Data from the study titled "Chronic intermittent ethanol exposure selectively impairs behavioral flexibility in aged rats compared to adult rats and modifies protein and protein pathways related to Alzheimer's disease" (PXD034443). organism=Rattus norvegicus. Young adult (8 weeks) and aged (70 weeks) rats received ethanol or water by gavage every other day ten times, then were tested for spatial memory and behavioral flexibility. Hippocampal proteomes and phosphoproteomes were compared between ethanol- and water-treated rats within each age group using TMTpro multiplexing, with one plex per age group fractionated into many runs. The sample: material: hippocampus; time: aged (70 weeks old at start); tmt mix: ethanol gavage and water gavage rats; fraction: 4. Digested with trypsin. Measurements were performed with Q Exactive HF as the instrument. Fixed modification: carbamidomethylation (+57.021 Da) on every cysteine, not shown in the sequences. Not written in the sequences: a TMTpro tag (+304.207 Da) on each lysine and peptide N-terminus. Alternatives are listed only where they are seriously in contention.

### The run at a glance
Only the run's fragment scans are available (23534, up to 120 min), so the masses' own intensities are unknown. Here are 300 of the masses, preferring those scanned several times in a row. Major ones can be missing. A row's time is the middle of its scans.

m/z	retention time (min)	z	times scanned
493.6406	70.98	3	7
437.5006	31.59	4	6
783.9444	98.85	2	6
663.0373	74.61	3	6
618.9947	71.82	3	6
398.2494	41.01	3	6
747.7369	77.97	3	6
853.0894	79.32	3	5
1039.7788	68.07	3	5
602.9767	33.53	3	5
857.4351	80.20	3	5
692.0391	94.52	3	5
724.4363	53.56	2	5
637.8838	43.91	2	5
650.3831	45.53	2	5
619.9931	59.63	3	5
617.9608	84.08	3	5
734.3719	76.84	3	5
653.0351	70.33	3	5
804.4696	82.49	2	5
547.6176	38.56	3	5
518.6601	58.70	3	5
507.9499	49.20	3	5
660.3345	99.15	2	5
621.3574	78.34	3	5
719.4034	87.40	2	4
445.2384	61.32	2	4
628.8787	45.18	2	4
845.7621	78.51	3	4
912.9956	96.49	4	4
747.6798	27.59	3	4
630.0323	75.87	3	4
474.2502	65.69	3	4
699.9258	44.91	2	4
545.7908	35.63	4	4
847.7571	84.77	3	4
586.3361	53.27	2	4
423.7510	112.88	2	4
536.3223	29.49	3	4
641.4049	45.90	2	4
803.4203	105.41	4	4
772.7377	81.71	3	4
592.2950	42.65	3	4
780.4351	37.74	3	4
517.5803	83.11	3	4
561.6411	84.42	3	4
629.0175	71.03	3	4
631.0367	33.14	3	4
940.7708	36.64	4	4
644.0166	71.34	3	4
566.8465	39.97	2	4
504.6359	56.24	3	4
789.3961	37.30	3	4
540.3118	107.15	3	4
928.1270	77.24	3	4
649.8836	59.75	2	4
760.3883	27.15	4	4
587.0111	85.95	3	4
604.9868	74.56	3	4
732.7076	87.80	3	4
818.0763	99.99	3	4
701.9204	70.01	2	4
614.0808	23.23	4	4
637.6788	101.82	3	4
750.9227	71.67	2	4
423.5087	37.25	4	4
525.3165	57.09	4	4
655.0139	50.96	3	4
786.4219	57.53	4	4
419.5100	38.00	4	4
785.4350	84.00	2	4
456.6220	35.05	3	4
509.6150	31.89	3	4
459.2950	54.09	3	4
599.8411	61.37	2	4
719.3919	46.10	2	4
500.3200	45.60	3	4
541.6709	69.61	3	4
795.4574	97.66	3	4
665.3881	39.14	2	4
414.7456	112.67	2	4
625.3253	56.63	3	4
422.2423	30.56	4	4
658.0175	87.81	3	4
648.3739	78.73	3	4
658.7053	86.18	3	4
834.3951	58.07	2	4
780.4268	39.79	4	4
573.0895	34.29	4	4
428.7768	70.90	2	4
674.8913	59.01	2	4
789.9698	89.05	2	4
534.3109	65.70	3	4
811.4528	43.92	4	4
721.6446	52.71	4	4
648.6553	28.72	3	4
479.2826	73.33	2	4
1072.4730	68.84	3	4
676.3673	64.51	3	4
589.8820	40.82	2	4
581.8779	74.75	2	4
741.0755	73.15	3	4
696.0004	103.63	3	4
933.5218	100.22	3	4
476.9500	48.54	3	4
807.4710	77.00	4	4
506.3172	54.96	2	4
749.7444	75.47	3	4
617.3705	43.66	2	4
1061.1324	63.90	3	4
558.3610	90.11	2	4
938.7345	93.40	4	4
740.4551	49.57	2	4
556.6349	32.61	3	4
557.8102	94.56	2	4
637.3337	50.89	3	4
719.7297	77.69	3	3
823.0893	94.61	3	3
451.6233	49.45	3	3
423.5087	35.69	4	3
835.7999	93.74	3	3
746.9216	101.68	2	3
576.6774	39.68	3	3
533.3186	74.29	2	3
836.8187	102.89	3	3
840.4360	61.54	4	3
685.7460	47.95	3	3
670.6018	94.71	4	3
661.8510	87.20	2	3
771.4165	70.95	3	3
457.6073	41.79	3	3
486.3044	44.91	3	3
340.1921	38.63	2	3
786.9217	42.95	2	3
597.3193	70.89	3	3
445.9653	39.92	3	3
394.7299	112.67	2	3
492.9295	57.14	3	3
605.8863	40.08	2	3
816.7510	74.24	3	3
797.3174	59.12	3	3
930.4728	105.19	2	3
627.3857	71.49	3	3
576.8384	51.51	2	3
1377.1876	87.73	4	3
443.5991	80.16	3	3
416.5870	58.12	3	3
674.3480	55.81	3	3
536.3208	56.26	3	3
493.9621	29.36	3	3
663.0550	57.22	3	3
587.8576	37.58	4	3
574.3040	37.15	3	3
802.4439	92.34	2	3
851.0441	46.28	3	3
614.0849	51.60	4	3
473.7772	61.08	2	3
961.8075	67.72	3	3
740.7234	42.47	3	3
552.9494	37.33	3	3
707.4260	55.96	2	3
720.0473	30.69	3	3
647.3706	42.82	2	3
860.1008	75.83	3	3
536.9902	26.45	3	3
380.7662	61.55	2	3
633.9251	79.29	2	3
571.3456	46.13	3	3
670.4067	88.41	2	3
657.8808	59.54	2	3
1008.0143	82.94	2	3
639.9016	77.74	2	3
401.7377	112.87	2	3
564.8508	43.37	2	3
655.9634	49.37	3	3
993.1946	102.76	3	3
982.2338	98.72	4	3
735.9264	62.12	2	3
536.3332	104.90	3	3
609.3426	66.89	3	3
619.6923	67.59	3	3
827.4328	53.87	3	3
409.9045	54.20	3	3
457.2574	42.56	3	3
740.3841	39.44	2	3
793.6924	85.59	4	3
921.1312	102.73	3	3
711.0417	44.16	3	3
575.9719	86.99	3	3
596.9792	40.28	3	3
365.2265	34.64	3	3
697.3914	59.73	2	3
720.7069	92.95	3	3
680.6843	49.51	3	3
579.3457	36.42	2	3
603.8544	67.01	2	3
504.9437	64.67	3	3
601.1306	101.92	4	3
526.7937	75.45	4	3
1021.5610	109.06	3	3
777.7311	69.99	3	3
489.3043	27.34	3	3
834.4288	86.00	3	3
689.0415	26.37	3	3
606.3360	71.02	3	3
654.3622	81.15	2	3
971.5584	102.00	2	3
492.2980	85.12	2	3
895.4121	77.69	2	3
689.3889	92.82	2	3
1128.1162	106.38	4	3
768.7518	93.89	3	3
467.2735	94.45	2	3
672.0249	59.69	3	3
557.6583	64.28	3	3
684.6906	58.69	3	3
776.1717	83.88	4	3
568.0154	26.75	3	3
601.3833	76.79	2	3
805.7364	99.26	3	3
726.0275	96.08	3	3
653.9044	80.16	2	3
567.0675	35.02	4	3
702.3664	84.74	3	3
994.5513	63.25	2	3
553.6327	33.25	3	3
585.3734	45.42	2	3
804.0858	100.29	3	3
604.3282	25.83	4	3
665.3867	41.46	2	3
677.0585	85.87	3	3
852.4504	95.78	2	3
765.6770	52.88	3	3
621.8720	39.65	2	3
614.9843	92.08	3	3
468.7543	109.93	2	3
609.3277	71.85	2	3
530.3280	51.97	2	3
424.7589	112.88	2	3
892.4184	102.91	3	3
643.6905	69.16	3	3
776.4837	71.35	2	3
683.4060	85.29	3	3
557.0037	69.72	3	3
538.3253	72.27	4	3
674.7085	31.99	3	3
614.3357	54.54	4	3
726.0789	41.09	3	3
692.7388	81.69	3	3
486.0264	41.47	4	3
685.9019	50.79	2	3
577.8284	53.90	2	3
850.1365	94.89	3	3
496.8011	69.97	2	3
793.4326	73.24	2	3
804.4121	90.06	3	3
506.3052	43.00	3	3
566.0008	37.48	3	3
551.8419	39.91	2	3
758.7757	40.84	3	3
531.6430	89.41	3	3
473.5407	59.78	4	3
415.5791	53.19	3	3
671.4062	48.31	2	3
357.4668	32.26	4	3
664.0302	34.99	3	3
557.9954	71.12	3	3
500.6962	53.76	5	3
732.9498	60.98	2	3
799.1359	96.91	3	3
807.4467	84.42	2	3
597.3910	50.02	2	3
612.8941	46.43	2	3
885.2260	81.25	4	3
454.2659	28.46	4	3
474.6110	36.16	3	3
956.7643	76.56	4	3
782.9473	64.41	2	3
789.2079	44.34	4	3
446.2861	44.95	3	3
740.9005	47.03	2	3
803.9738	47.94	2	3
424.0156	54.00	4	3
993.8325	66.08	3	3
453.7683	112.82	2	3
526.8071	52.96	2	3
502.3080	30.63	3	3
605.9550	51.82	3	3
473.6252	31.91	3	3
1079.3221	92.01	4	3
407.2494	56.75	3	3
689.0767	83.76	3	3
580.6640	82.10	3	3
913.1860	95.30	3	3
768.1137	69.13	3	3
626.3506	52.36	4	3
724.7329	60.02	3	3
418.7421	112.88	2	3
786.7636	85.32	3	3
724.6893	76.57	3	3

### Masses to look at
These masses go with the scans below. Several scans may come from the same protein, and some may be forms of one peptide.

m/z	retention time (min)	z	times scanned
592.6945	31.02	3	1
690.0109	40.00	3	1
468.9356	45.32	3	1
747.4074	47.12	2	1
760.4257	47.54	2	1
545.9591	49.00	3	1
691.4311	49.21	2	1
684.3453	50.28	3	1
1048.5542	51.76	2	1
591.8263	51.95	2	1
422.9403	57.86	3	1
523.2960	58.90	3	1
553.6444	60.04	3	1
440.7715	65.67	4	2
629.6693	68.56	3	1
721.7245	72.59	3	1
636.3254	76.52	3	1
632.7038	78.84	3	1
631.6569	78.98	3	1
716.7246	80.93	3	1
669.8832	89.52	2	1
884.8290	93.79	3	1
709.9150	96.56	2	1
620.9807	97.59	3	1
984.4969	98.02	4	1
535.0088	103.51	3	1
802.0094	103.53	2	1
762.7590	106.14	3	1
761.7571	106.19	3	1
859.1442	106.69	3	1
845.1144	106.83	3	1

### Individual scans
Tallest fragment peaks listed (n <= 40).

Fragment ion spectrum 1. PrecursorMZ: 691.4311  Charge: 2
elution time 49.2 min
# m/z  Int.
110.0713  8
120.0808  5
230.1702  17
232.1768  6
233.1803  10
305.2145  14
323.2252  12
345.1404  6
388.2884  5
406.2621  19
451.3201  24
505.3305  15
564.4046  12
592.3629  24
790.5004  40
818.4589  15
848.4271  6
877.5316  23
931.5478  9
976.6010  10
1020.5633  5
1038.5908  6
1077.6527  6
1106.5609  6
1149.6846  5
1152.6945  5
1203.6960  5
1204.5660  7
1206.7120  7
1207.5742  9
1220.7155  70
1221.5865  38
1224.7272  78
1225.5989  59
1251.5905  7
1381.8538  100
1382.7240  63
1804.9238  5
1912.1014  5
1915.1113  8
Marked peaks: y1 +K at 451.3201, y2 +L at 564.4046, y4 +PE at 790.5004, y5 +S at 877.5316, y6 +V at 976.6010, b1 +T at 406.2621, b2 +V at 505.3305, b3 +S at 592.3629, b5 +PE at 818.4589, b6 +L at 931.5478, parent at 1381.8538, tag ion at 305.2145
Peptide call: TVSPELK
Confidence: secure, 99%
Not ruled out: none
Source protein: Solute carrier organic anion transporter family member 3A1 (Slco3a1, Q99N02)

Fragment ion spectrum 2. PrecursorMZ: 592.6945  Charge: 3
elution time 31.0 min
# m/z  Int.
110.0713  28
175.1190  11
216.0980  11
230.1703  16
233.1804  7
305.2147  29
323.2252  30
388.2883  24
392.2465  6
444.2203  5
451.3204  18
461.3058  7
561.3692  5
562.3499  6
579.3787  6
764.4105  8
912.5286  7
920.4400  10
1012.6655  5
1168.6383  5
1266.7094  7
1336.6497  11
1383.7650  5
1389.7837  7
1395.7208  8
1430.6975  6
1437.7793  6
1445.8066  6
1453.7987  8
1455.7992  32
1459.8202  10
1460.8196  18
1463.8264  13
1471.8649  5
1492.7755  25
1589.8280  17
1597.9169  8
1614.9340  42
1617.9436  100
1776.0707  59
Marked peaks: y1 +K at 451.3204, y3 +EK at 1012.6655, b1 +S at 392.2465, b3 +VA at 562.3499, b5 +SD at 764.4105, parent at 1776.0707, tag ion at 305.2147
Peptide call: SVASDEKK
Confidence: probable, 90%
Not ruled out: none
Source protein: Synemin (Synm, G3V9G5)

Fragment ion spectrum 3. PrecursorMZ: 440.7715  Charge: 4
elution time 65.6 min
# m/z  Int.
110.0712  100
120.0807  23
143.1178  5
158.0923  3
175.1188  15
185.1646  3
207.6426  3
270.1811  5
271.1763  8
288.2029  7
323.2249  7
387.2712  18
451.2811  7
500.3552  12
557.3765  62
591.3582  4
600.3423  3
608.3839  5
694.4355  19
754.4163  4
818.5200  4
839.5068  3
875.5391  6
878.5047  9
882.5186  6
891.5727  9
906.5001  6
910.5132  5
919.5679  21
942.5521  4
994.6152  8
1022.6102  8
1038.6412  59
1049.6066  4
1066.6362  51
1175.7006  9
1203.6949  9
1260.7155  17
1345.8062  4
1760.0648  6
Marked peaks: y1 +R at 175.1188, y2 +L at 288.2029, y3 +V at 387.2712, y4 +L at 500.3552, y5 +G at 557.3765, y6 +H at 694.4355, y8 +TF at 942.5521, b2 +FR at 608.3839, b4 +PL at 818.5200, b5 +T at 919.5679, b6 +F at 1066.6362, b7 +H at 1203.6949, b8 +G at 1260.7155, y1-NH3 at 158.0923, y2-NH3 at 271.1763, b2-NH3 at 591.3582, b5-H2O^2+ at 451.2811, b6-NH3 at 1049.6066, a5 at 891.5727, a6 at 1038.6412, a7 at 1175.7006, parent at 1760.0648, internal GLV at 270.1811, H immonium at 110.0712, F immonium at 120.0807
Peptide call: FRPLTFHGLVLR
Confidence: secure, 99%
Not ruled out: none
Source protein: Chloride channel protein (Clcn6, A6IU39)

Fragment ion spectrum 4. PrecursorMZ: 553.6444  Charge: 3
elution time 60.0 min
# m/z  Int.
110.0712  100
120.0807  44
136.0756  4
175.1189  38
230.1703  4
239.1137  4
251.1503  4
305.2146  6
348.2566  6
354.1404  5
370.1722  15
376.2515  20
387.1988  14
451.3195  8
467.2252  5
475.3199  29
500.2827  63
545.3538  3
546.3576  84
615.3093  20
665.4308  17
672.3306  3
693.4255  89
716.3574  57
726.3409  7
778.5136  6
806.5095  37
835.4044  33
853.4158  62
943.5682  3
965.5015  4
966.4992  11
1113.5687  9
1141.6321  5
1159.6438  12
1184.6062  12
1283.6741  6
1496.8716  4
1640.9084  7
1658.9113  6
Marked peaks: y1 +R at 175.1189, y3 +PD at 387.1988, y4 +L at 500.2827, y5 +D at 615.3093, y6 +T at 716.3574, y7 +H at 853.4158, y8 +I at 966.4992, y9 +F at 1113.5687, y10 +A at 1184.6062, y11 +V at 1283.6741, b1 +A at 376.2515, b2 +V at 475.3199, b3 +A at 546.3576, b4 +F at 693.4255, b5 +I at 806.5095, b6 +H at 943.5682, b8 +TD at 1159.6438, y3-NH3 at 370.1722, y7-H2O at 835.4044, b8-H2O at 1141.6321, a1 at 348.2566, a4 at 665.4308, a5 at 778.5136, parent at 1658.9113, internal HT at 239.1137, internal IH at 251.1503, internal HTD at 354.1404, internal IHTD at 467.2252, H immonium at 110.0712, F immonium at 120.0807, tag ion at 305.2146
Peptide call: AVAFIHTDLPDR
Confidence: secure, 99%
Not ruled out: none
Source protein: Palmitoyltransferase (Zdhhc8, A0ABK0LHP6)

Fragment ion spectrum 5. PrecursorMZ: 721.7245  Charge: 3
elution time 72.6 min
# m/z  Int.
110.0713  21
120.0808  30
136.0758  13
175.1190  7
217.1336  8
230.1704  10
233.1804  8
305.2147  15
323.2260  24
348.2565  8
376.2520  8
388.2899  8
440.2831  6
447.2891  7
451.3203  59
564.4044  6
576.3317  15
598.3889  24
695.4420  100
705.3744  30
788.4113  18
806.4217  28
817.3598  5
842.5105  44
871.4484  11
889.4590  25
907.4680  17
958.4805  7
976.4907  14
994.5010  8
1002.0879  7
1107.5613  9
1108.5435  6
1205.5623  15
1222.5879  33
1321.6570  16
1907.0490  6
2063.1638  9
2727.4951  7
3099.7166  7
Marked peaks: y1 +K at 451.3203, y2 +F at 598.3889, y3 +P at 695.4420, y4 +F at 842.5105, b1 +A at 376.2520, b2 +A at 447.2891, b3 +E at 576.3317, b4 +E at 705.3744, b5 +T at 806.4217, b6 +T at 907.4680, b7 +S at 994.5010, b8 +N at 1108.5435, b9 +N at 1222.5879, b10 +V at 1321.6570, b5-H2O at 788.4113, b6-H2O at 889.4590, b7-H2O at 976.4907, b9-NH3 at 1205.5623, a1 at 348.2565, F immonium at 120.0808, tag ion at 305.2147
Peptide call: AAEETTSNNVFPFK
Confidence: secure, 99%
Not ruled out: none
Source protein: SH3 domain-binding protein 2 (Sh3bp2, A0A8I6A9V6)

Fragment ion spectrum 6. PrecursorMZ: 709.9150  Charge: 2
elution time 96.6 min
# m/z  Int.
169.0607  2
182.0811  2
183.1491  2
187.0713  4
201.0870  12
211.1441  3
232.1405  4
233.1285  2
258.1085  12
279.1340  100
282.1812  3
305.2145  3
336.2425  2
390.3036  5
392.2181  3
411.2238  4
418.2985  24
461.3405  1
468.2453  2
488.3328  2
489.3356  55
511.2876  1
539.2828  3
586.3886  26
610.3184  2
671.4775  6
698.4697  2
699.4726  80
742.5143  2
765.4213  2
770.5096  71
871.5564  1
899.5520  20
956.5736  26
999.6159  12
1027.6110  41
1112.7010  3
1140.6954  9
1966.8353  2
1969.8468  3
Marked peaks: y1 +Y at 182.0811, y2 +P at 279.1340, y3 +L at 392.2181, b1 +I at 418.2985, b2 +A at 489.3356, b3 +P at 586.3886, b4 +L at 699.4726, b5 +A at 770.5096, b6 +E at 899.5520, b7 +G at 956.5736, b8 +A at 1027.6110, b9 +L at 1140.6954, a1 at 390.3036, a2 at 461.3405, a4 at 671.4775, a5 at 742.5143, a6 at 871.5564, a8 at 999.6159, a9 at 1112.7010, internal EG-H2O at 169.0607, internal PL-CO at 183.1491, internal EG at 187.0713, internal AE at 201.0870, internal PL at 211.1441, internal AEG at 258.1085, internal APL at 282.1812, internal PLAE at 411.2238, internal PLAEG at 468.2453, internal PLAEGA at 539.2828, tag ion at 305.2145
Peptide call: IAPLAEGALPY
Confidence: secure, 99%
Not ruled out: none
Source protein: Electrogenic aspartate/glutamate antiporter SLC25A12, mitochondrial (Slc25a12, F1LX07)

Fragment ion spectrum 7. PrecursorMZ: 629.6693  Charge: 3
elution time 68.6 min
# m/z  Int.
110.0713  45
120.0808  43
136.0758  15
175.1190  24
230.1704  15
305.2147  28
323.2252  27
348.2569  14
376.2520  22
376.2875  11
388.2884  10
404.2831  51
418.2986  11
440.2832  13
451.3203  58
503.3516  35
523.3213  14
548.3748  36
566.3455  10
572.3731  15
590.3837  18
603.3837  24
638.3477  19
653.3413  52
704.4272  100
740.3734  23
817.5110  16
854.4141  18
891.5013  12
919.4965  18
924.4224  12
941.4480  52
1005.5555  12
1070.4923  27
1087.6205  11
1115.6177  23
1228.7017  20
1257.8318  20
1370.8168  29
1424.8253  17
Marked peaks: y1 +R at 175.1190, y5 at 653.3413, y6 +S at 740.3734, y7 +N at 854.4141, y8 +S at 941.4480, y9 +E at 1070.4923, b1 +V at 404.2831, b2 +V at 503.3516, b3 +S at 590.3837, b4 +N at 704.4272, b5 +L at 817.5110, y8-NH3 at 924.4224, b3-H2O at 572.3731, a1 at 376.2875, F immonium at 120.0808, Y immonium at 136.0758, tag ion at 305.2147
Peptide call: VVSNLESNSPYAFR
Confidence: secure, 99%
Not ruled out: none
Source protein: RING-type E3 ubiquitin transferase (Trim36, F1LY63)

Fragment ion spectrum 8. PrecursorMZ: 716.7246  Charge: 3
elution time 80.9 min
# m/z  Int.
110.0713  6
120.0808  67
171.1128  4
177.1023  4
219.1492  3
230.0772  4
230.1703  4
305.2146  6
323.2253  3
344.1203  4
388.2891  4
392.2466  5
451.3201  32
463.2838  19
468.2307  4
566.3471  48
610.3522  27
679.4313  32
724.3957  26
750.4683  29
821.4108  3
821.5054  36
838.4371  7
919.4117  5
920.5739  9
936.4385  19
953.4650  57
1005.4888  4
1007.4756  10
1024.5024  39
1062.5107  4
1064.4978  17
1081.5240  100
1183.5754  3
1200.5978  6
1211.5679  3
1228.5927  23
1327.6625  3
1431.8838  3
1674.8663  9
Marked peaks: y1 +K at 451.3201, y2 +D at 566.3471, y3 +L at 679.4313, y4 +A at 750.4683, y5 +A at 821.5054, y6 +V at 920.5739, b1 +S at 392.2466, b2 +A at 463.2838, b3 +F at 610.3522, b4 +N at 724.3957, b5 +N at 838.4371, b6 +D at 953.4650, b7 +A at 1024.5024, b8 +G at 1081.5240, b9 +F at 1228.5927, b10 +V at 1327.6625, b5-NH3 at 821.4108, b6-NH3 at 936.4385, b7-NH3 at 1007.4756, b8-NH3 at 1064.4978, b9-NH3 at 1211.5679, a9 at 1200.5978, internal VA at 171.1128, internal ND at 230.0772, internal NND at 344.1203, F immonium at 120.0808, tag ion at 305.2146
Peptide call: SAFNNDAGFVAALDK
Confidence: secure, 99%
Not ruled out: none
Source protein: Cullin-1 (Cul1, A0A8I5Y0H0)

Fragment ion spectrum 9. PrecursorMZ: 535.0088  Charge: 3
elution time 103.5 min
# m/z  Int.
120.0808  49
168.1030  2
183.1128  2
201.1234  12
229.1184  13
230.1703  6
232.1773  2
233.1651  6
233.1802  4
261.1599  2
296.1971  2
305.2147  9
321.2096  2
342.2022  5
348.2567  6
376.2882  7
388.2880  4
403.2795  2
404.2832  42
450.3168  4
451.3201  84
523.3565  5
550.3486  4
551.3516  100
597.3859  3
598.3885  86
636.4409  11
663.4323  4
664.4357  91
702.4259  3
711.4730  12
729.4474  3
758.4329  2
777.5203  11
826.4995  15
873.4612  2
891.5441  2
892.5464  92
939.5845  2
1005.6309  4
Marked peaks: y1 +K at 451.3201, y2 +F at 598.3885, y3 +L at 711.4730, y4 +D at 826.4995, y5 +L at 939.5845, b1 +V at 404.2832, b2 +F at 551.3516, b3 +I at 664.4357, b4 +L at 777.5203, b5 +D at 892.5464, b6 +L at 1005.6309, a1 at 376.2882, a2 at 523.3565, a3 at 636.4409, internal LD-CO at 201.1234, internal LD at 229.1184, internal FI-CO at 233.1651, internal FI at 261.1599, internal ILD at 342.2022, F immonium at 120.0808, tag ion at 305.2147
Peptide call: VFILDLFK
Confidence: secure, 99%
Not ruled out: none
Source protein: Solute carrier family 22 member 4 (Slc22a4, Q9R141)

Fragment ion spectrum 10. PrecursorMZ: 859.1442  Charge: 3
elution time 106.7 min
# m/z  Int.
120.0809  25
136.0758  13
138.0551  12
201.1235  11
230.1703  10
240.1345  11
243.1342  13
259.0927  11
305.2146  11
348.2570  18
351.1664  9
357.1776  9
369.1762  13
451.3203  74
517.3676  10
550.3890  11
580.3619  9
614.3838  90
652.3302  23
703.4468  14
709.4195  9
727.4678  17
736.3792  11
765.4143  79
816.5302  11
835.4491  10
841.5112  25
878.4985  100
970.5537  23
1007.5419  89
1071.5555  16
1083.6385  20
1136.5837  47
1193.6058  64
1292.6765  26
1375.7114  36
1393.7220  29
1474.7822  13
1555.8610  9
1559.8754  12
Marked peaks: y1 +K at 451.3203, y2 +Y at 614.3838, y3 +I at 727.4678, y4 +N at 841.5112, y5 +E at 970.5537, y6 +I at 1083.6385, b3 +MTD at 652.3302, b4 +L at 765.4143, b5 +L at 878.4985, b6 +E at 1007.5419, b7 +E at 1136.5837, b8 +G at 1193.6058, b9 +V at 1292.6765, b10 +T at 1393.7220, b10-H2O at 1375.7114, b11-H2O at 1474.7822, internal VT at 201.1235, internal LE at 243.1342, internal EE at 259.0927, internal IEN at 357.1776, Y immonium at 136.0758, tag ion at 305.2146
Peptide call: MTDLLEEGVTVIENIYK
Confidence: secure, 99%
Not ruled out: none
Source protein: Syntaxin binding protein 3 (Stxbp3, Q99PV2)

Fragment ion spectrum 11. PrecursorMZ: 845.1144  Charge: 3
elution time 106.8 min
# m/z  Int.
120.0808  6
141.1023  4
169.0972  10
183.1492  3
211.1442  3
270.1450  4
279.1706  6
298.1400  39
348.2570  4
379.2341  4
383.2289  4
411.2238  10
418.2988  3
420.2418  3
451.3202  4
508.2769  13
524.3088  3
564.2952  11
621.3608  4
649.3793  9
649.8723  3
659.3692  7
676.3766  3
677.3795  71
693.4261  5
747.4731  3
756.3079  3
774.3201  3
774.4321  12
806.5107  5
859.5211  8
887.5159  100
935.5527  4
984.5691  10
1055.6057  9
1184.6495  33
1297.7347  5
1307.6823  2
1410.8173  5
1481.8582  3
Marked peaks: y2 +IF at 279.1706, b1 +D at 420.2418, b3 +GS at 564.2952, b4 +I at 677.3795, b5 +P at 774.4321, b6 +L at 887.5159, b7 +P at 984.5691, b8 +A at 1055.6057, b9 +E at 1184.6495, b10 +I at 1297.7347, b11 +L at 1410.8173, b12 +A at 1481.8582, b4-H2O at 659.3692, a6 at 859.5211, internal PA-CO at 141.1023, internal PA at 169.0972, internal IP-CO at 183.1492, internal IP at 211.1442, internal PAE at 298.1400, internal PLPA at 379.2341, internal LPAE at 411.2238, internal PLPAE at 508.2769, internal PAEIL at 524.3088, internal PLPAEI at 621.3608, F immonium at 120.0808
Peptide call: DGSIPLPAEILAGGCAGGSQVIF
Confidence: secure, 99%
Not ruled out: none
Source protein: Electrogenic aspartate/glutamate antiporter SLC25A12, mitochondrial (Slc25a12, F1LX07)

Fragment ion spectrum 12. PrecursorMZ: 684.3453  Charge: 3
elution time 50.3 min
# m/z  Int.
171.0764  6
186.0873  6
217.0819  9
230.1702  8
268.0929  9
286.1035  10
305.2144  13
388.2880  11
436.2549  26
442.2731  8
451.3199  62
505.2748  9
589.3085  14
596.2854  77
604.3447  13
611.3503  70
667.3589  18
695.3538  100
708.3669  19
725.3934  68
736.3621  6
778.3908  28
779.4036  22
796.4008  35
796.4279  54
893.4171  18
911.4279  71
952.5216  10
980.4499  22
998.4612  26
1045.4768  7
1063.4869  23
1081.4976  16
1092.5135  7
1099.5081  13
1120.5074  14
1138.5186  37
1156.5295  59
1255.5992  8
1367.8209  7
Marked peaks: y1 +K at 451.3199, y2 +C at 611.3503, y3 +N at 725.3934, y4 +A at 796.4279, y6 +GV at 952.5216, b1 +M at 436.2549, b2 +C at 596.2854, b3 +V at 695.3538, b4 +T at 796.4008, b5 +D at 911.4279, b6 +S at 998.4612, b7 +T at 1099.5081, b8 +G at 1156.5295, b9 +V at 1255.5992, y3-NH3 at 708.3669, y4-NH3 at 779.4036, b4-H2O at 778.3908, b5-H2O at 893.4171, b6-H2O at 980.4499, b7-H2O at 1081.4976, b8-H2O at 1138.5186, a3 at 667.3589, internal AN at 186.0873, internal TD at 217.0819, tag ion at 305.2144
Peptide call: MCVTDSTGVANCK
Confidence: secure, 99%
Not ruled out: none
Source protein: Claudin 10 (Predicted), isoform CRA_a (Cldn10, A6HUG9)

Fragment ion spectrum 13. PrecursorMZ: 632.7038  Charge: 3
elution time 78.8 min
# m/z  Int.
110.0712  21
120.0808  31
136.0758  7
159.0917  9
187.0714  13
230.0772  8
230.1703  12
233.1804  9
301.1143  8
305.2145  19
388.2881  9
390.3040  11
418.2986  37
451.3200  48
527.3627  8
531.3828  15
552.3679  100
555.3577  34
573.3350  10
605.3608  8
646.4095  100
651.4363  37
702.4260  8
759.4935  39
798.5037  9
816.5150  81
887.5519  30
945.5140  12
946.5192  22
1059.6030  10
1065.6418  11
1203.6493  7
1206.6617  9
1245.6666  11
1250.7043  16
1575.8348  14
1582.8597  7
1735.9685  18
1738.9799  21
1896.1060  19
Marked peaks: y1 +K at 451.3200, y2 +T at 552.3679, y3 +V at 651.4363, b1 +L at 418.2986, b2 +L at 531.3828, b3 +D at 646.4095, b4 +L at 759.4935, b5 +G at 816.5150, b6 +A at 887.5519, b8 +GD at 1059.6030, b10 +GE at 1245.6666, b5-H2O at 798.5037, a1 at 390.3040, parent at 1896.1060, internal GE at 187.0714, internal GDG at 230.0772, internal GAGD at 301.1143, tag ion at 305.2145
Peptide call: LLDLGAGDGEVTK
Confidence: secure, 99%
Not ruled out: none
Source protein: RCG40020, isoform CRA_b (Mettl9, A6I8T8)

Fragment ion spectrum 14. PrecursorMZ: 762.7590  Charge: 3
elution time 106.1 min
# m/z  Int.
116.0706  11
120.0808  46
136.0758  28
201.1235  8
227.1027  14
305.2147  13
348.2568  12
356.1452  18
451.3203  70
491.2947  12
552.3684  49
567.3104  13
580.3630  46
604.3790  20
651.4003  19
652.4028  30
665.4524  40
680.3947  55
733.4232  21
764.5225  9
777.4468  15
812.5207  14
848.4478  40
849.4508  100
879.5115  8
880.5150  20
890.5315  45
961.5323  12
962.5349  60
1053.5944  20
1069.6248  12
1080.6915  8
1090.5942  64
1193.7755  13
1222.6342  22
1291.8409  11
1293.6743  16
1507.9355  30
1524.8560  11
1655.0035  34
Marked peaks: y1 +K at 451.3203, y2 +E at 580.3630, y3 +A at 651.4003, y5 +DL at 879.5115, b1 +W at 491.2947, b2 +L at 604.3790, b3 +E at 733.4232, b4 +D at 848.4478, b5 +I at 961.5323, tag ion at 305.2147, y3 isotope at 652.4028, b4 isotope at 849.4508, y5 isotope at 880.5150, b5 isotope at 962.5349
Peptide call: WLEDIQMAIDLAEK picked at isotope +3
Confidence: secure, 99%
Not ruled out: none
Source protein: FERM, ARHGEF and pleckstrin domain-containing protein 1 (Farp1, F1LYQ8)

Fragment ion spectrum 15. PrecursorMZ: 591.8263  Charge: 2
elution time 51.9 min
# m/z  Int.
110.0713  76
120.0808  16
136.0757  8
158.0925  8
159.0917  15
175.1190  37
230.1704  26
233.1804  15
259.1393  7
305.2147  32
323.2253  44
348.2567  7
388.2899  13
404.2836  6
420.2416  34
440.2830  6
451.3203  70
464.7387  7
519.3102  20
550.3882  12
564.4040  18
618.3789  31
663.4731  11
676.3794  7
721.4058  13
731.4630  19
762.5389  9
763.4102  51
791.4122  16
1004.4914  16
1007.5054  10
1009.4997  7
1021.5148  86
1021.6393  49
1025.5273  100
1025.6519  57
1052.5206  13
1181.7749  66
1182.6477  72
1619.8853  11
Marked peaks: y1 +R at 175.1190, y6 at 763.4102, b1 +D at 420.2416, b4 +LST at 721.4058, y1-NH3 at 158.0925, y2-NH3 at 259.1393, parent at 1182.6477, W immonium at 159.0917, tag ion at 305.2147
Peptide call: DLSTWTR
Confidence: uncertain, 55%
Not ruled out: none
Source protein: Beta-2-syntrophin (Sntb2, D3ZMX6), if the peptide is right

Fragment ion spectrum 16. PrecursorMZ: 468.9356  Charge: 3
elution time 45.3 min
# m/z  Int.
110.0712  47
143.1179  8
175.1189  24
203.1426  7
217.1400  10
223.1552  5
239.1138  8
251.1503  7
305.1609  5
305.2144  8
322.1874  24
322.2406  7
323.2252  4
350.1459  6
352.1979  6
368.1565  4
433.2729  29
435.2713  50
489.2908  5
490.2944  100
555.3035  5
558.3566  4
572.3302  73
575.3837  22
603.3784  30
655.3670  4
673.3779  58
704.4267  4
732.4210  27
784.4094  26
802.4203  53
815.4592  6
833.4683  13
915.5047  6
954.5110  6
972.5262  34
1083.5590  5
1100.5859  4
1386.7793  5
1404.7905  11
Marked peaks: y1 +R at 175.1189, y2 +F at 322.1874, y3 +L at 435.2713, y4 +H at 572.3302, y5 +T at 673.3779, y6 +E at 802.4203, y7 +I at 915.5047, y8 +G at 972.5262, b1 +Q at 433.2729, b2 +G at 490.2944, b3 +I at 603.3784, b4 +E at 732.4210, b5 +T at 833.4683, y2-NH3 at 305.1609, y4-NH3 at 555.3035, y5-H2O at 655.3670, y6-H2O at 784.4094, y8-H2O at 954.5110, b5-H2O at 815.4592, a3 at 575.3837, a4 at 704.4267, parent at 1404.7905, internal HL-CO at 223.1552, internal TH at 239.1138, internal HL at 251.1503, internal ETH-H2O at 350.1459, internal THL at 352.1979, internal ETH at 368.1565, H immonium at 110.0712, tag ion at 305.2144
Peptide call: QGIETHLFR
Confidence: secure, 99%
Not ruled out: none
Source protein: a variant or close relative of Beta-2-syntrophin (Sntb2, D3ZMX6)

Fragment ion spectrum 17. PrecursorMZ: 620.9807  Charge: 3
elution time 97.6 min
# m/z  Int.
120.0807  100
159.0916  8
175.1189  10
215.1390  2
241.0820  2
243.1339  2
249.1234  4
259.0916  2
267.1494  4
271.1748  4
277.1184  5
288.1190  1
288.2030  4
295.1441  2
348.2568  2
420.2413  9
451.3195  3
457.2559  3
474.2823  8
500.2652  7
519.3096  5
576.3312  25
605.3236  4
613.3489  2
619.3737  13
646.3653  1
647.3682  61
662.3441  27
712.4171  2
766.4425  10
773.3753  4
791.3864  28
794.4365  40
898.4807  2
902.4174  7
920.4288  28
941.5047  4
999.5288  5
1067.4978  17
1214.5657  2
Marked peaks: y1 +R at 175.1189, y2 +L at 288.2030, y3 +W at 474.2823, y4 +M at 605.3236, y5 +G at 662.3441, y6 +E at 791.3864, y7 +E at 920.4288, y8 +F at 1067.4978, y9 +F at 1214.5657, b1 +D at 420.2413, b2 +V at 519.3096, b3 +G at 576.3312, b4 +A at 647.3682, b5 +F at 794.4365, b6 +F at 941.5047, y2-NH3 at 271.1748, y3-NH3 at 457.2559, y6-H2O at 773.3753, y7-H2O at 902.4174, a4 at 619.3737, a5 at 766.4425, internal EE-H2O at 241.0820, internal FE-CO at 249.1234, internal EE at 259.0916, internal FF-CO at 267.1494, internal FE at 277.1184, internal FF at 295.1441, F immonium at 120.0807, W immonium at 159.0916
Peptide call: DVGAFFEEGMWLR
Confidence: secure, 99%
Not ruled out: none
Source protein: Contactin associated protein 2 (Cntnap2, A0A8I6GH02)

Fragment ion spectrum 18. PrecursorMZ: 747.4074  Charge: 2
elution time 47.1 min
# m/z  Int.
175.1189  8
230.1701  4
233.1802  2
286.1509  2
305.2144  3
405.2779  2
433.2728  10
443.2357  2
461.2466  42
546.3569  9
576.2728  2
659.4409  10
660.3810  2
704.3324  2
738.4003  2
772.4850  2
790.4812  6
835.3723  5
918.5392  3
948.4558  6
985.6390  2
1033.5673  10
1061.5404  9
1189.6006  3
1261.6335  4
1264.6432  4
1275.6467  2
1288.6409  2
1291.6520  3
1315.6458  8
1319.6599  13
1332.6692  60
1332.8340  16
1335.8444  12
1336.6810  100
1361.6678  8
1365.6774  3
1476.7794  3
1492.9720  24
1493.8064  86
Marked peaks: y1 +R at 175.1189, y4 +GTQ at 461.2466, y5 +D at 576.2728, y6 +Q at 704.3324, y7 +M at 835.3723, y8 +L at 948.4558, y9 +L at 1061.5404, b1 +Q at 433.2728, b2 +L at 546.3569, b3 +L at 659.4409, b4 +M at 790.4812, b5 +Q at 918.5392, b6 +D at 1033.5673, y2-NH3 at 286.1509, y4-H2O at 443.2357, a1 at 405.2779, parent-H2O^2+ at 738.4003, parent at 1493.8064, tag ion at 305.2144
Peptide call: QLLMQDGTQR
Confidence: secure, 99%
Not ruled out: none
Source protein: Mitochondrial glutamate carrier 2 (Slc25a18, Q505J6)

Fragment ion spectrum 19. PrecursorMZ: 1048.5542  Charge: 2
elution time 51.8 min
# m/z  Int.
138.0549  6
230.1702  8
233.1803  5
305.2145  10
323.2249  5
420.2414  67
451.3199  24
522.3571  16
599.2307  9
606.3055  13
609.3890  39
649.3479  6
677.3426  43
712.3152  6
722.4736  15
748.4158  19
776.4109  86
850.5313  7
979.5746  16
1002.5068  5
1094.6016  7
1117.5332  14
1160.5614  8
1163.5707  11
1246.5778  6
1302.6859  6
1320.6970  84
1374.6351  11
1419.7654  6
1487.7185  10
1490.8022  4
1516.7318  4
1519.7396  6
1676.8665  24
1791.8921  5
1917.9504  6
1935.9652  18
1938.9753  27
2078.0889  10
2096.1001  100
Marked peaks: y1 +K at 451.3199, y2 +A at 522.3571, y3 +S at 609.3890, y4 +I at 722.4736, y5 +Q at 850.5313, y6 +E at 979.5746, y7 +D at 1094.6016, y9 +PE at 1320.6970, y10 +V at 1419.7654, y11 +A at 1490.8022, y13 +GE at 1676.8665, b1 +N[Deamidated] at 420.2414, b3 +GE at 606.3055, b4 +A at 677.3426, b5 +V at 776.4109, b7 +PE at 1002.5068, b8 +D at 1117.5332, b9 +E at 1246.5778, b10 +Q at 1374.6351, b11 +I at 1487.7185, y9-H2O at 1302.6859, a4 at 649.3479, a5 at 748.4158, parent at 2096.1001, internal PEDEQ at 599.2307, internal PEDEQI at 712.3152, tag ion at 305.2145
Peptide call: N[Deamidated]GEAVPEDEQISAK
Confidence: secure, 99%
Not ruled out: none
Source protein: Kinesin heavy chain isoform 5C (Kif5c, P56536)

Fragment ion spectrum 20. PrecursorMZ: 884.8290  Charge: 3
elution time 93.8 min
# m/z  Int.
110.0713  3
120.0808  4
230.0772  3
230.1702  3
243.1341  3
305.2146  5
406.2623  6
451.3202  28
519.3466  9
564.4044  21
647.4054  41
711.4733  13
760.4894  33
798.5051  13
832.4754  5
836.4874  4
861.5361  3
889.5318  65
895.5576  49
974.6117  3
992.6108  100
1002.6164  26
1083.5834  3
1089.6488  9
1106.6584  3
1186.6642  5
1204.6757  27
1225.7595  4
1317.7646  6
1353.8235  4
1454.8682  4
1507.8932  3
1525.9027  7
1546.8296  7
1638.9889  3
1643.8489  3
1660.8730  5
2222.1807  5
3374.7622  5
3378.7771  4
Marked peaks: y1 +K at 451.3202, y2 +L at 564.4044, y3 +F at 711.4733, y4 +S at 798.5051, y5 +P at 895.5576, y6 +P at 992.6108, y7 +N at 1106.6584, b1 +T at 406.2623, b2 +L at 519.3466, b3 +Q at 647.4054, b4 +I at 760.4894, b5 +E at 889.5318, b6 +I at 1002.6164, b7 +S at 1089.6488, b8 +D at 1204.6757, b9 +I at 1317.7646, b11 +ND at 1546.8296, b12 +N at 1660.8730, b8-H2O at 1186.6642, b12-NH3 at 1643.8489, a5 at 861.5361, internal ND at 230.0772, internal IE at 243.1341, F immonium at 120.0808, tag ion at 305.2146
Peptide call: TLQIEISDINDNPPSFLK
Confidence: secure, 99%
Not ruled out: none
Source protein: Cadherin-related neuronal receptor c2 (Pcdhac2, Q767H7)

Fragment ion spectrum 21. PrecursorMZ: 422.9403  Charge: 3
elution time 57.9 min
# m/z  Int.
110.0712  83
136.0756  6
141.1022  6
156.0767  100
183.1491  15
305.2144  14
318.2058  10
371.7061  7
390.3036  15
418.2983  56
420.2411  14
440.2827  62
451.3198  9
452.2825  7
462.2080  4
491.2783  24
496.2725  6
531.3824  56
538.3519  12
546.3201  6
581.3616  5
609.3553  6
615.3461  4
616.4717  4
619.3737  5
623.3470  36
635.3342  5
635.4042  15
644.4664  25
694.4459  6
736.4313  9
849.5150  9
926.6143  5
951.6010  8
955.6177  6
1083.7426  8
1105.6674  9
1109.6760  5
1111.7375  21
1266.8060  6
Marked peaks: y5 at 623.3470, y6 +I at 736.4313, y7 +L at 849.5150, b1 +L at 418.2983, b2 +L at 531.3824, b3 +I at 644.4664, a1 at 390.3036, a3 at 616.4717, parent at 1266.8060, tag ion at 305.2144
Peptide call: LLILALER with a sodium ion in place of a proton (+21.982 Da); the site is not settled
Confidence: outside chance, 25%
Not ruled out: none
Source protein: Pre-mRNA-processing-splicing factor 8 (Prpf8, G3V6H2), if the peptide is right

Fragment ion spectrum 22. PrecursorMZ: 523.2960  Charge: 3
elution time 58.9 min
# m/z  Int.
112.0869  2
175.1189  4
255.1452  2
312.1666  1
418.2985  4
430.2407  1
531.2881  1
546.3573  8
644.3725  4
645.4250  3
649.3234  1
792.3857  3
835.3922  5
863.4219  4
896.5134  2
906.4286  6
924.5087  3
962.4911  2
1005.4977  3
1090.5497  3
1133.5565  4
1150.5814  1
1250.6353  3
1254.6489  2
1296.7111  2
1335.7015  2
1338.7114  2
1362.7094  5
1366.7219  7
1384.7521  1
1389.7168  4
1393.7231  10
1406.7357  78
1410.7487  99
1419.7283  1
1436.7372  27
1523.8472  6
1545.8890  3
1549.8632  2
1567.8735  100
Marked peaks: y1 +R at 175.1189, y4 +TGP at 430.2407, y5 +T at 531.2881, y6 +I at 644.3725, y11 at 1150.5814, b1 +L at 418.2985, b2 +Q at 546.3573, b3 +V at 645.4250, b6 +AGE[Cation:Na] at 924.5087, b10 at 1296.7111, y2-NH3 at 255.1452, y3-NH3 at 312.1666, y8-NH3 at 835.3922, y9-NH3 at 906.4286, y10-NH3 at 1005.4977, y11-NH3 at 1133.5565, a6 at 896.5134, parent at 1567.8735, R-NH3 immonium at 112.0869
Peptide call: LQVAGEITTGPR + a sodium ion in place of a proton (+21.982 Da) (site open)
Confidence: uncertain, 40%
Not ruled out: none
Source protein: Electrogenic aspartate/glutamate antiporter SLC25A12, mitochondrial (Slc25a12, F1LX07) (or a close relative), if the peptide is right

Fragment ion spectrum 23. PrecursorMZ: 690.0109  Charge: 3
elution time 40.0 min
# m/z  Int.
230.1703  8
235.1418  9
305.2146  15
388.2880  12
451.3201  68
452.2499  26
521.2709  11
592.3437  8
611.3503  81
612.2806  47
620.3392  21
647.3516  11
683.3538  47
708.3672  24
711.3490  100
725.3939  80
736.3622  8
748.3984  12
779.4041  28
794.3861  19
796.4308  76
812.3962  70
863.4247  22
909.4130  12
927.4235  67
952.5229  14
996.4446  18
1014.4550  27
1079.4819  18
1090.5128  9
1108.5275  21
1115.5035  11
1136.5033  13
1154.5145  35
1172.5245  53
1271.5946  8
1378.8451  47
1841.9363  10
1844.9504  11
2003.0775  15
Marked peaks: y1 +K at 451.3201, y2 +C at 611.3503, y3 +N at 725.3939, y4 +A at 796.4308, y6 +GV at 952.5229, b1 +M[Oxidation] at 452.2499, b2 +C at 612.2806, b3 +V at 711.3490, b4 +T at 812.3962, b5 +D at 927.4235, b6 +S at 1014.4550, b7 +T at 1115.5035, b8 +G at 1172.5245, b9 +V at 1271.5946, y3-NH3 at 708.3672, y4-NH3 at 779.4041, b3-CH4SO at 647.3516, b4-CH4SO at 748.3984, b4-H2O at 794.3861, b5-CH4SO at 863.4247, b5-H2O at 909.4130, b6-H2O at 996.4446, b8-CH4SO at 1108.5275, b8-H2O at 1154.5145, a3 at 683.3538, tag ion at 305.2146
Peptide call: M[Oxidation]CVTDSTGVANCK picked at isotope +1
Confidence: secure, 99%
Not ruled out: none
Source protein: Claudin 10 (Predicted), isoform CRA_a (Cldn10, A6HUG9)

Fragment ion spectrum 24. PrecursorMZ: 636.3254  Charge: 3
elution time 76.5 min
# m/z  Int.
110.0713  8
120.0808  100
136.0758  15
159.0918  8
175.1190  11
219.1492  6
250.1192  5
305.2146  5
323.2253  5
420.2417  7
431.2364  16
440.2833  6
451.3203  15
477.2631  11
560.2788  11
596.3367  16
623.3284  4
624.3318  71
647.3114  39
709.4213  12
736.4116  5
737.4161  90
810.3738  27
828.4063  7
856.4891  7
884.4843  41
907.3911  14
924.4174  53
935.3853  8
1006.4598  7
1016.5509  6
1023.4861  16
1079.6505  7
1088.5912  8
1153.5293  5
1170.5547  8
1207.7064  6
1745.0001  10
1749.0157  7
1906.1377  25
Marked peaks: y1 +R at 175.1190, y4 +GQA at 431.2364, y5 +E at 560.2788, y6 +S at 647.3114, y7 +Y at 810.3738, y8 +N at 924.4174, y9 +V at 1023.4861, y10 +F at 1170.5547, b1 +D at 420.2417, b2 +G at 477.2631, b3 +F at 624.3318, b4 +I at 737.4161, b5 +F at 884.4843, y8-NH3 at 907.3911, y9-NH3 at 1006.4598, y10-NH3 at 1153.5293, a3 at 596.3367, a4 at 709.4213, a5 at 856.4891, F immonium at 120.0808, Y immonium at 136.0758, tag ion at 305.2146
Peptide call: DGFIFVNYSEGQAR
Confidence: secure, 99%
Not ruled out: none
Source protein: WD repeat and FYVE domain-containing protein 3 (Wdfy3, A0A8I6A7K7)

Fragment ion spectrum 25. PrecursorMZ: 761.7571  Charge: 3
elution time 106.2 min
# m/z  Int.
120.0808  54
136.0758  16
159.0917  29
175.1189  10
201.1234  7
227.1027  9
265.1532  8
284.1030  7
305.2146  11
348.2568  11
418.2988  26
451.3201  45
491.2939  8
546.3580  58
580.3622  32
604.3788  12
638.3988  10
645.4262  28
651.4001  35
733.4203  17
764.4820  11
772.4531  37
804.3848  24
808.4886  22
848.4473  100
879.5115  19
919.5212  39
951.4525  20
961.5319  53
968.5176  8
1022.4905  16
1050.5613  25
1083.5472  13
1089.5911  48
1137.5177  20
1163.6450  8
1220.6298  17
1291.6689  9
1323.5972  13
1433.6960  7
Marked peaks: y1 +K at 451.3201, y2 +E at 580.3622, y3 +A at 651.4001, y4 +L at 764.4820, y5 +D at 879.5115, b1 +W at 491.2939, b2 +L at 604.3788, b3 +E at 733.4203, b4 +D at 848.4473, b5 +I at 961.5319, b6 +Q at 1089.5911, b7 +M at 1220.6298, b8 +A at 1291.6689, W immonium at 159.0917, tag ion at 305.2146
Peptide call: WLEDIQMAIDLAEK
Confidence: secure, 99%
Not ruled out: none
Source protein: FERM, ARHGEF and pleckstrin domain-containing protein 1 (Farp1, F1LYQ8)

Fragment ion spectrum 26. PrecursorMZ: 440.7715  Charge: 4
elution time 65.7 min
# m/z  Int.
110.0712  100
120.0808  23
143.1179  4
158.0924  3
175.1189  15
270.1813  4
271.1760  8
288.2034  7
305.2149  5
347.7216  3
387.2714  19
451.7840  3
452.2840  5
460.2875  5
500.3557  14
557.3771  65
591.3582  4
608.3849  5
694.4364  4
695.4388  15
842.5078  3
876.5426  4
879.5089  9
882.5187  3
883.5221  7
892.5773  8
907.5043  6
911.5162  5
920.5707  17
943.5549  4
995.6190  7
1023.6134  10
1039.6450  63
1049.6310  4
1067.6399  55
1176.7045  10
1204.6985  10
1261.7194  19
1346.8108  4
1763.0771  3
Same precursor as scan 3 and at about the same time. Recurring here: that scan's b2, y1, y2, y3, y4, y5 and y6.
Marked peaks: y1 +R at 175.1189, y2 +L at 288.2034, y3 +V at 387.2714, y4 +L at 500.3557, y5 +G at 557.3771, y6 +H at 694.4364, y6^2+ at 347.7216, b1 +F at 452.2840, b2 +R at 608.3849, b5^2+ +PLT at 460.2875, y1-NH3 at 158.0924, y2-NH3 at 271.1760, b2-NH3 at 591.3582, internal GLV at 270.1813, H immonium at 110.0712, F immonium at 120.0808, tag ion at 305.2149
Peptide call: FRPLTFHGLVLR
Confidence: secure, 99%
Not ruled out: none
Source protein: Chloride channel protein (Clcn6, A6IU39)

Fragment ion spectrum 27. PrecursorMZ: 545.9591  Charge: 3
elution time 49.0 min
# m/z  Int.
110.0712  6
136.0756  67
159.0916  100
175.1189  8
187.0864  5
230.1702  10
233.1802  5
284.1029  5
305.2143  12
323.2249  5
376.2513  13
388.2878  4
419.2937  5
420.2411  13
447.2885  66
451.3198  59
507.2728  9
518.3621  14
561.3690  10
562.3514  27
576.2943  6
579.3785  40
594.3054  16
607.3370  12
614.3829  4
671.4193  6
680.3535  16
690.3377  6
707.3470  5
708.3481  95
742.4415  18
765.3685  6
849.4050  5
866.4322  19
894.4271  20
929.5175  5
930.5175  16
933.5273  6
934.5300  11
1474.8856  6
Marked peaks: y1 +K at 451.3198, y2 +Q at 579.3785, y3 +Y at 742.4415, b1 +D at 420.2411, b2 +S at 507.2728, b3 +S at 594.3054, b4 +N at 708.3481, b5 +W at 894.4271, y2-H2O at 561.3690, y2-NH3 at 562.3514, b3-H2O at 576.2943, b4-H2O at 690.3377, a4 at 680.3535, a5 at 866.4322, Y immonium at 136.0756, W immonium at 159.0916, tag ion at 305.2143
Peptide call: DSSNWYQK
Confidence: secure, 99%
Not ruled out: none
Source protein: Inositol polyphosphate 5-phosphatase OCRL (Ocrl, D3ZGS3)

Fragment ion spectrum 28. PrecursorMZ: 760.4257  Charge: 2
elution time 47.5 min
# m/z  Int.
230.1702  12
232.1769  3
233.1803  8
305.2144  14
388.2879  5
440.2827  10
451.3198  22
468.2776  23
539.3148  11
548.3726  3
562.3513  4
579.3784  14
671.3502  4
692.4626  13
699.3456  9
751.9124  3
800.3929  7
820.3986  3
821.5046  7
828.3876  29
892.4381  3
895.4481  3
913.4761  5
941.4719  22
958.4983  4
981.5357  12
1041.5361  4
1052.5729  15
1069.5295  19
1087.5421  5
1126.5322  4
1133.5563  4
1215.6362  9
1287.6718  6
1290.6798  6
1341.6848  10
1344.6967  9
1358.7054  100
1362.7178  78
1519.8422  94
Marked peaks: y1 +K at 451.3198, y2 +Q at 579.3784, y3 +L at 692.4626, y4 +E at 821.5046, y5 +C at 981.5357, y6 +A at 1052.5729, b1 +Y at 468.2776, b2 +A at 539.3148, b3 +C at 699.3456, b4 +E at 828.3876, b5 +L at 941.4719, b6 +Q at 1069.5295, y2-NH3 at 562.3513, a1 at 440.2827, a3 at 671.3502, a4 at 800.3929, a5 at 913.4761, a6 at 1041.5361, parent-NH3^2+ at 751.9124, parent at 1519.8422, tag ion at 305.2144
Peptide call: YACELQK
Confidence: secure, 99%
Not ruled out: none
Source protein: Cx9C motif-containing protein 4 (Cmc4, A6KNC3)

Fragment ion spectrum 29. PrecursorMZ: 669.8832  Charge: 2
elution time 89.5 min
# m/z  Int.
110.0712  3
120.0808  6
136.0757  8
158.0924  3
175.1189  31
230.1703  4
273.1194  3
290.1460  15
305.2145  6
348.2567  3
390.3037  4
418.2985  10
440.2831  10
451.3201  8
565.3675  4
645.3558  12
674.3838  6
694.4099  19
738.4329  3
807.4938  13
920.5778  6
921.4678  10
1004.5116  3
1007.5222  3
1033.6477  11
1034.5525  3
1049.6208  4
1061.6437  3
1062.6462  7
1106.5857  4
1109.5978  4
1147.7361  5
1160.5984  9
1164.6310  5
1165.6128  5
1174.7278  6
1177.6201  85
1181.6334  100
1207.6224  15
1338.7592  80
Marked peaks: y1 +R at 175.1189, y2 +D at 290.1460, y5 +ILE at 645.3558, y7 +FE at 921.4678, b1 +L at 418.2985, b2 +F at 565.3675, b3 +E at 694.4099, b4 +I at 807.4938, b5 +L at 920.5778, b6 +E at 1049.6208, y1-NH3 at 158.0924, y2-NH3 at 273.1194, a1 at 390.3037, parent at 1338.7592, F immonium at 120.0808, tag ion at 305.2145
Peptide call: LFEILEDR
Confidence: secure, 99%
Not ruled out: none
Source protein: RING-type E3 ubiquitin transferase (Trim36, F1LY63)

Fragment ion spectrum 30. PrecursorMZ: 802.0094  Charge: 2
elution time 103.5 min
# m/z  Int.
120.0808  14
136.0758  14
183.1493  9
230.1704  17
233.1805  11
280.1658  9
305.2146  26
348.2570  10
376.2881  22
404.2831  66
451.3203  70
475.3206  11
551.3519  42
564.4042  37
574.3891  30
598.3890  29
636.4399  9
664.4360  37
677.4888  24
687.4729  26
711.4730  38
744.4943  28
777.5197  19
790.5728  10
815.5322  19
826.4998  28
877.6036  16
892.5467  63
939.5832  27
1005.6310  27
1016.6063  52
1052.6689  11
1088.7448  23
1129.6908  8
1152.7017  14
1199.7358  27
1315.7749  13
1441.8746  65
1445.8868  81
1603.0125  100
Same neutral mass as scan 9, in a different charge state and at about the same time. Shared peaks include scan 9's b4, b5, b6, y1, y2, y3, y4 and y5.
Marked peaks: y1 +K at 451.3203, y2 +F at 598.3890, y3 +L at 711.4730, y4 +D at 826.4998, y5 +L at 939.5832, y6 +I at 1052.6689, y7 +F at 1199.7358, b1 +V at 404.2831, b2 +F at 551.3519, b3 +I at 664.4360, b4 +L at 777.5197, b5 +D at 892.5467, b6 +L at 1005.6310, b7 +F at 1152.7017, a1 at 376.2881, a3 at 636.4399, parent at 1603.0125, F immonium at 120.0808, tag ion at 305.2146
Peptide call: VFILDLFK
Confidence: secure, 99%
Not ruled out: none
Source protein: Solute carrier family 22 member 4 (Slc22a4, Q9R141)
Likely interfering peptide: VAVLGASGGIGQPLSLLLK [z=3] - b2 at 475.3206, y2 at 564.4042, b3 at 574.3891, y3 at 677.4888, b4 at 687.4729, b5 at 744.4943, y4 at 790.5728, b6 at 815.5322, y5 at 877.6036, b9 at 1016.6063, b10 at 1129.6908

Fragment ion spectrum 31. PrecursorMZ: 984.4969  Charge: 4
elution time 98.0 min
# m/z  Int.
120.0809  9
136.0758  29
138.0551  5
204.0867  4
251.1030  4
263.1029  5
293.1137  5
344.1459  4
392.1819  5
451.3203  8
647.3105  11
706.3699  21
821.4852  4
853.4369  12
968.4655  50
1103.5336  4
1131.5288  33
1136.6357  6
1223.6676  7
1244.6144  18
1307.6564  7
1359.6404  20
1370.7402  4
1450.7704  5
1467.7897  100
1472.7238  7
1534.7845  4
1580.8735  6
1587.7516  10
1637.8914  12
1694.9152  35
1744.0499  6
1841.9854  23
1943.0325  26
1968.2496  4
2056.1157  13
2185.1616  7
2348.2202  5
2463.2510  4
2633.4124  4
Marked peaks: y6 at 647.3105, y8 +GK at 1136.6357, y9 +S at 1223.6676, y10 +F at 1370.7402, y11 +P at 1467.7897, y12 +I at 1580.8735, y13 +G at 1637.8914, y14 +G at 1694.9152, y15 +F at 1841.9854, y16 +T at 1943.0325, y17 +I at 2056.1157, y18 +E at 2185.1616, y19 +Y at 2348.2202, y20 +D at 2463.2510, b4 at 706.3699, b5 +F at 853.4369, b6 +D at 968.4655, b7 +Y at 1131.5288, b8 +L at 1244.6144, b9 +D at 1359.6404, b10 +L at 1472.7238, b11 +D at 1587.7516, y11-NH3 at 1450.7704, a7 at 1103.5336, internal FD at 263.1029, internal YE at 293.1137, internal DLD at 344.1459, internal DYL at 392.1819, internal PFSGK at 821.4852, F immonium at 120.0809, Y immonium at 136.0758
Peptide call: TNGEFDYLDLDYEITFGGIPFSGKPSSSNR
Confidence: secure, 99%
Not ruled out: none
Source protein: Contactin associated protein 2 (Cntnap2, A0A8I6GH02)

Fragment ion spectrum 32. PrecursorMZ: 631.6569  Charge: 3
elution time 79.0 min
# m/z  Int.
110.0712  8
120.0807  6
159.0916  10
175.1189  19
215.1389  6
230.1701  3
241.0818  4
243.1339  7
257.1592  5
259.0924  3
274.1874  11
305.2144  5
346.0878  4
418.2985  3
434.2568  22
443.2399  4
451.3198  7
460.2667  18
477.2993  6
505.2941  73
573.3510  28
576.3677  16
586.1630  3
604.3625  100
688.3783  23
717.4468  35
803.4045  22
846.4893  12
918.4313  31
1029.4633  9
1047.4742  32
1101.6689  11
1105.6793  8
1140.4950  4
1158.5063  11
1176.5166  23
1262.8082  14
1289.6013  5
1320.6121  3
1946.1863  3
Marked peaks: y1 +R at 175.1189, y2 +V at 274.1874, y3 +W at 460.2667, y4 +L at 573.3510, y5 +D at 688.3783, y6 +D at 803.4045, y7 +D at 918.4313, y8 +E at 1047.4742, y9 +E at 1176.5166, y10 +L at 1289.6013, b1 +E at 434.2568, b2 +A at 505.2941, b3 +V at 604.3625, b4 +L at 717.4468, b5 +E at 846.4893, b9 at 1320.6121, y2-NH3 at 257.1592, y3-NH3 at 443.2399, y8-H2O at 1029.4633, y9-H2O at 1158.5063, a2 at 477.2993, a3 at 576.3677, internal LE-CO at 215.1389, internal EE-H2O at 241.0818, internal LE at 243.1339, internal EE at 259.0924, internal DDD at 346.0878, W immonium at 159.0916, tag ion at 305.2144
Peptide call: EAVLEEDDDLWVR
Confidence: secure, 99%
Not ruled out: none
Source protein: Syntaxin binding protein 3 (Stxbp3, Q99PV2)

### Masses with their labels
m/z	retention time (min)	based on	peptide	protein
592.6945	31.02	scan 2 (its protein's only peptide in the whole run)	SVASDEKK	Synm (rests on one peptide)
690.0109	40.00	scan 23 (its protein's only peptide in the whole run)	M[Oxidation]CVTDSTGVANCK picked at isotope +1	Cldn10 (rests on one peptide)
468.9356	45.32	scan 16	QGIETHLFR	a variant or close relative of Sntb2
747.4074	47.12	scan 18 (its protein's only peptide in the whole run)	QLLMQDGTQR	Slc25a18 (rests on one peptide)
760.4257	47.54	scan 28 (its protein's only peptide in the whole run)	YACELQK	Cmc4 (rests on one peptide)
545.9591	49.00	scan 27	DSSNWYQK	Ocrl
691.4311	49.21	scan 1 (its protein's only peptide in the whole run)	TVSPELK	Slco3a1 (rests on one peptide)
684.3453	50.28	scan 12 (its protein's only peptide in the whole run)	MCVTDSTGVANCK	Cldn10 (rests on one peptide)
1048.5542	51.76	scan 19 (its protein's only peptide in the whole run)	N[Deamidated]GEAVPEDEQISAK	Kif5c (rests on one peptide)
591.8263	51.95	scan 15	DLSTWTR (uncertain)	Sntb2, if the peptide is right
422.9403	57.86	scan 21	LLILALER and a sodium ion in place of a proton (+21.982 Da), position not fixed by the fragments (only a guess)	Prpf8, if the peptide is right
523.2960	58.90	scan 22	LQVAGEITTGPR with a sodium ion in place of a proton (+21.982 Da) (unlocalised) (only a guess)	Slc25a12 (or a close relative), if the peptide is right
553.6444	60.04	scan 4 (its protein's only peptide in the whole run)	AVAFIHTDLPDR	Zdhhc8 (rests on one peptide)
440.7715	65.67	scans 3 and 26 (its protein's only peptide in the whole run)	FRPLTFHGLVLR	Clcn6 (rests on one peptide)
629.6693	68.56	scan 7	VVSNLESNSPYAFR	Trim36
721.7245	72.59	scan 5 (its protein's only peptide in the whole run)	AAEETTSNNVFPFK	Sh3bp2 (rests on one peptide)
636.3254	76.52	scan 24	DGFIFVNYSEGQAR	Wdfy3
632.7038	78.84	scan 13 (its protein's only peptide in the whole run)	LLDLGAGDGEVTK	Mettl9 (rests on one peptide)
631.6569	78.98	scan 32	EAVLEEDDDLWVR	Stxbp3
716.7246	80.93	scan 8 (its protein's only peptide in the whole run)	SAFNNDAGFVAALDK	Cul1 (rests on one peptide)
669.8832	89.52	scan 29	LFEILEDR	Trim36
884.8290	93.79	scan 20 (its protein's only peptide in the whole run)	TLQIEISDINDNPPSFLK	Pcdhac2 (rests on one peptide)
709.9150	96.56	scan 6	IAPLAEGALPY	Slc25a12
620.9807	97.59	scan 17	DVGAFFEEGMWLR	Cntnap2
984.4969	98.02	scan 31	TNGEFDYLDLDYEITFGGIPFSGKPSSSNR	Cntnap2
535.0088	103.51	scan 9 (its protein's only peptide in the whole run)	VFILDLFK	Slc22a4 (rests on one peptide)
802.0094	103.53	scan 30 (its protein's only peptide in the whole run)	VFILDLFK	Slc22a4 (rests on one peptide)
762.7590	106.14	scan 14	WLEDIQMAIDLAEK picked at isotope +3	Farp1
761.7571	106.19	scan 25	WLEDIQMAIDLAEK	Farp1
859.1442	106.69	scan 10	MTDLLEEGVTVIENIYK	Stxbp3
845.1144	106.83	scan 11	DGSIPLPAEILAGGCAGGSQVIF	Slc25a12

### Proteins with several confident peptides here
- Scans 6 and 11: 2 peptides of Electrogenic aspartate/glutamate antiporter SLC25A12, mitochondrial (Slc25a12, F1LX07). These scans cover residues 291-301 and 420-442 of its 676 residues. Scan 22 may belong here too.
- Scans 7 and 29: 2 peptides of RING-type E3 ubiquitin transferase (Trim36, F1LY63). These scans cover residues 306-313 and 475-488 of its 729 residues.
- Scans 10 and 32: 2 peptides of Syntaxin binding protein 3 (Stxbp3, Q99PV2). These scans cover residues 51-67 and 279-291 of its 593 residues.
- Scans 17 and 31: 2 peptides of Contactin associated protein 2 (Cntnap2, A0A8I6GH02). These scans cover residues 301-330 and 1004-1016 of its 1332 residues.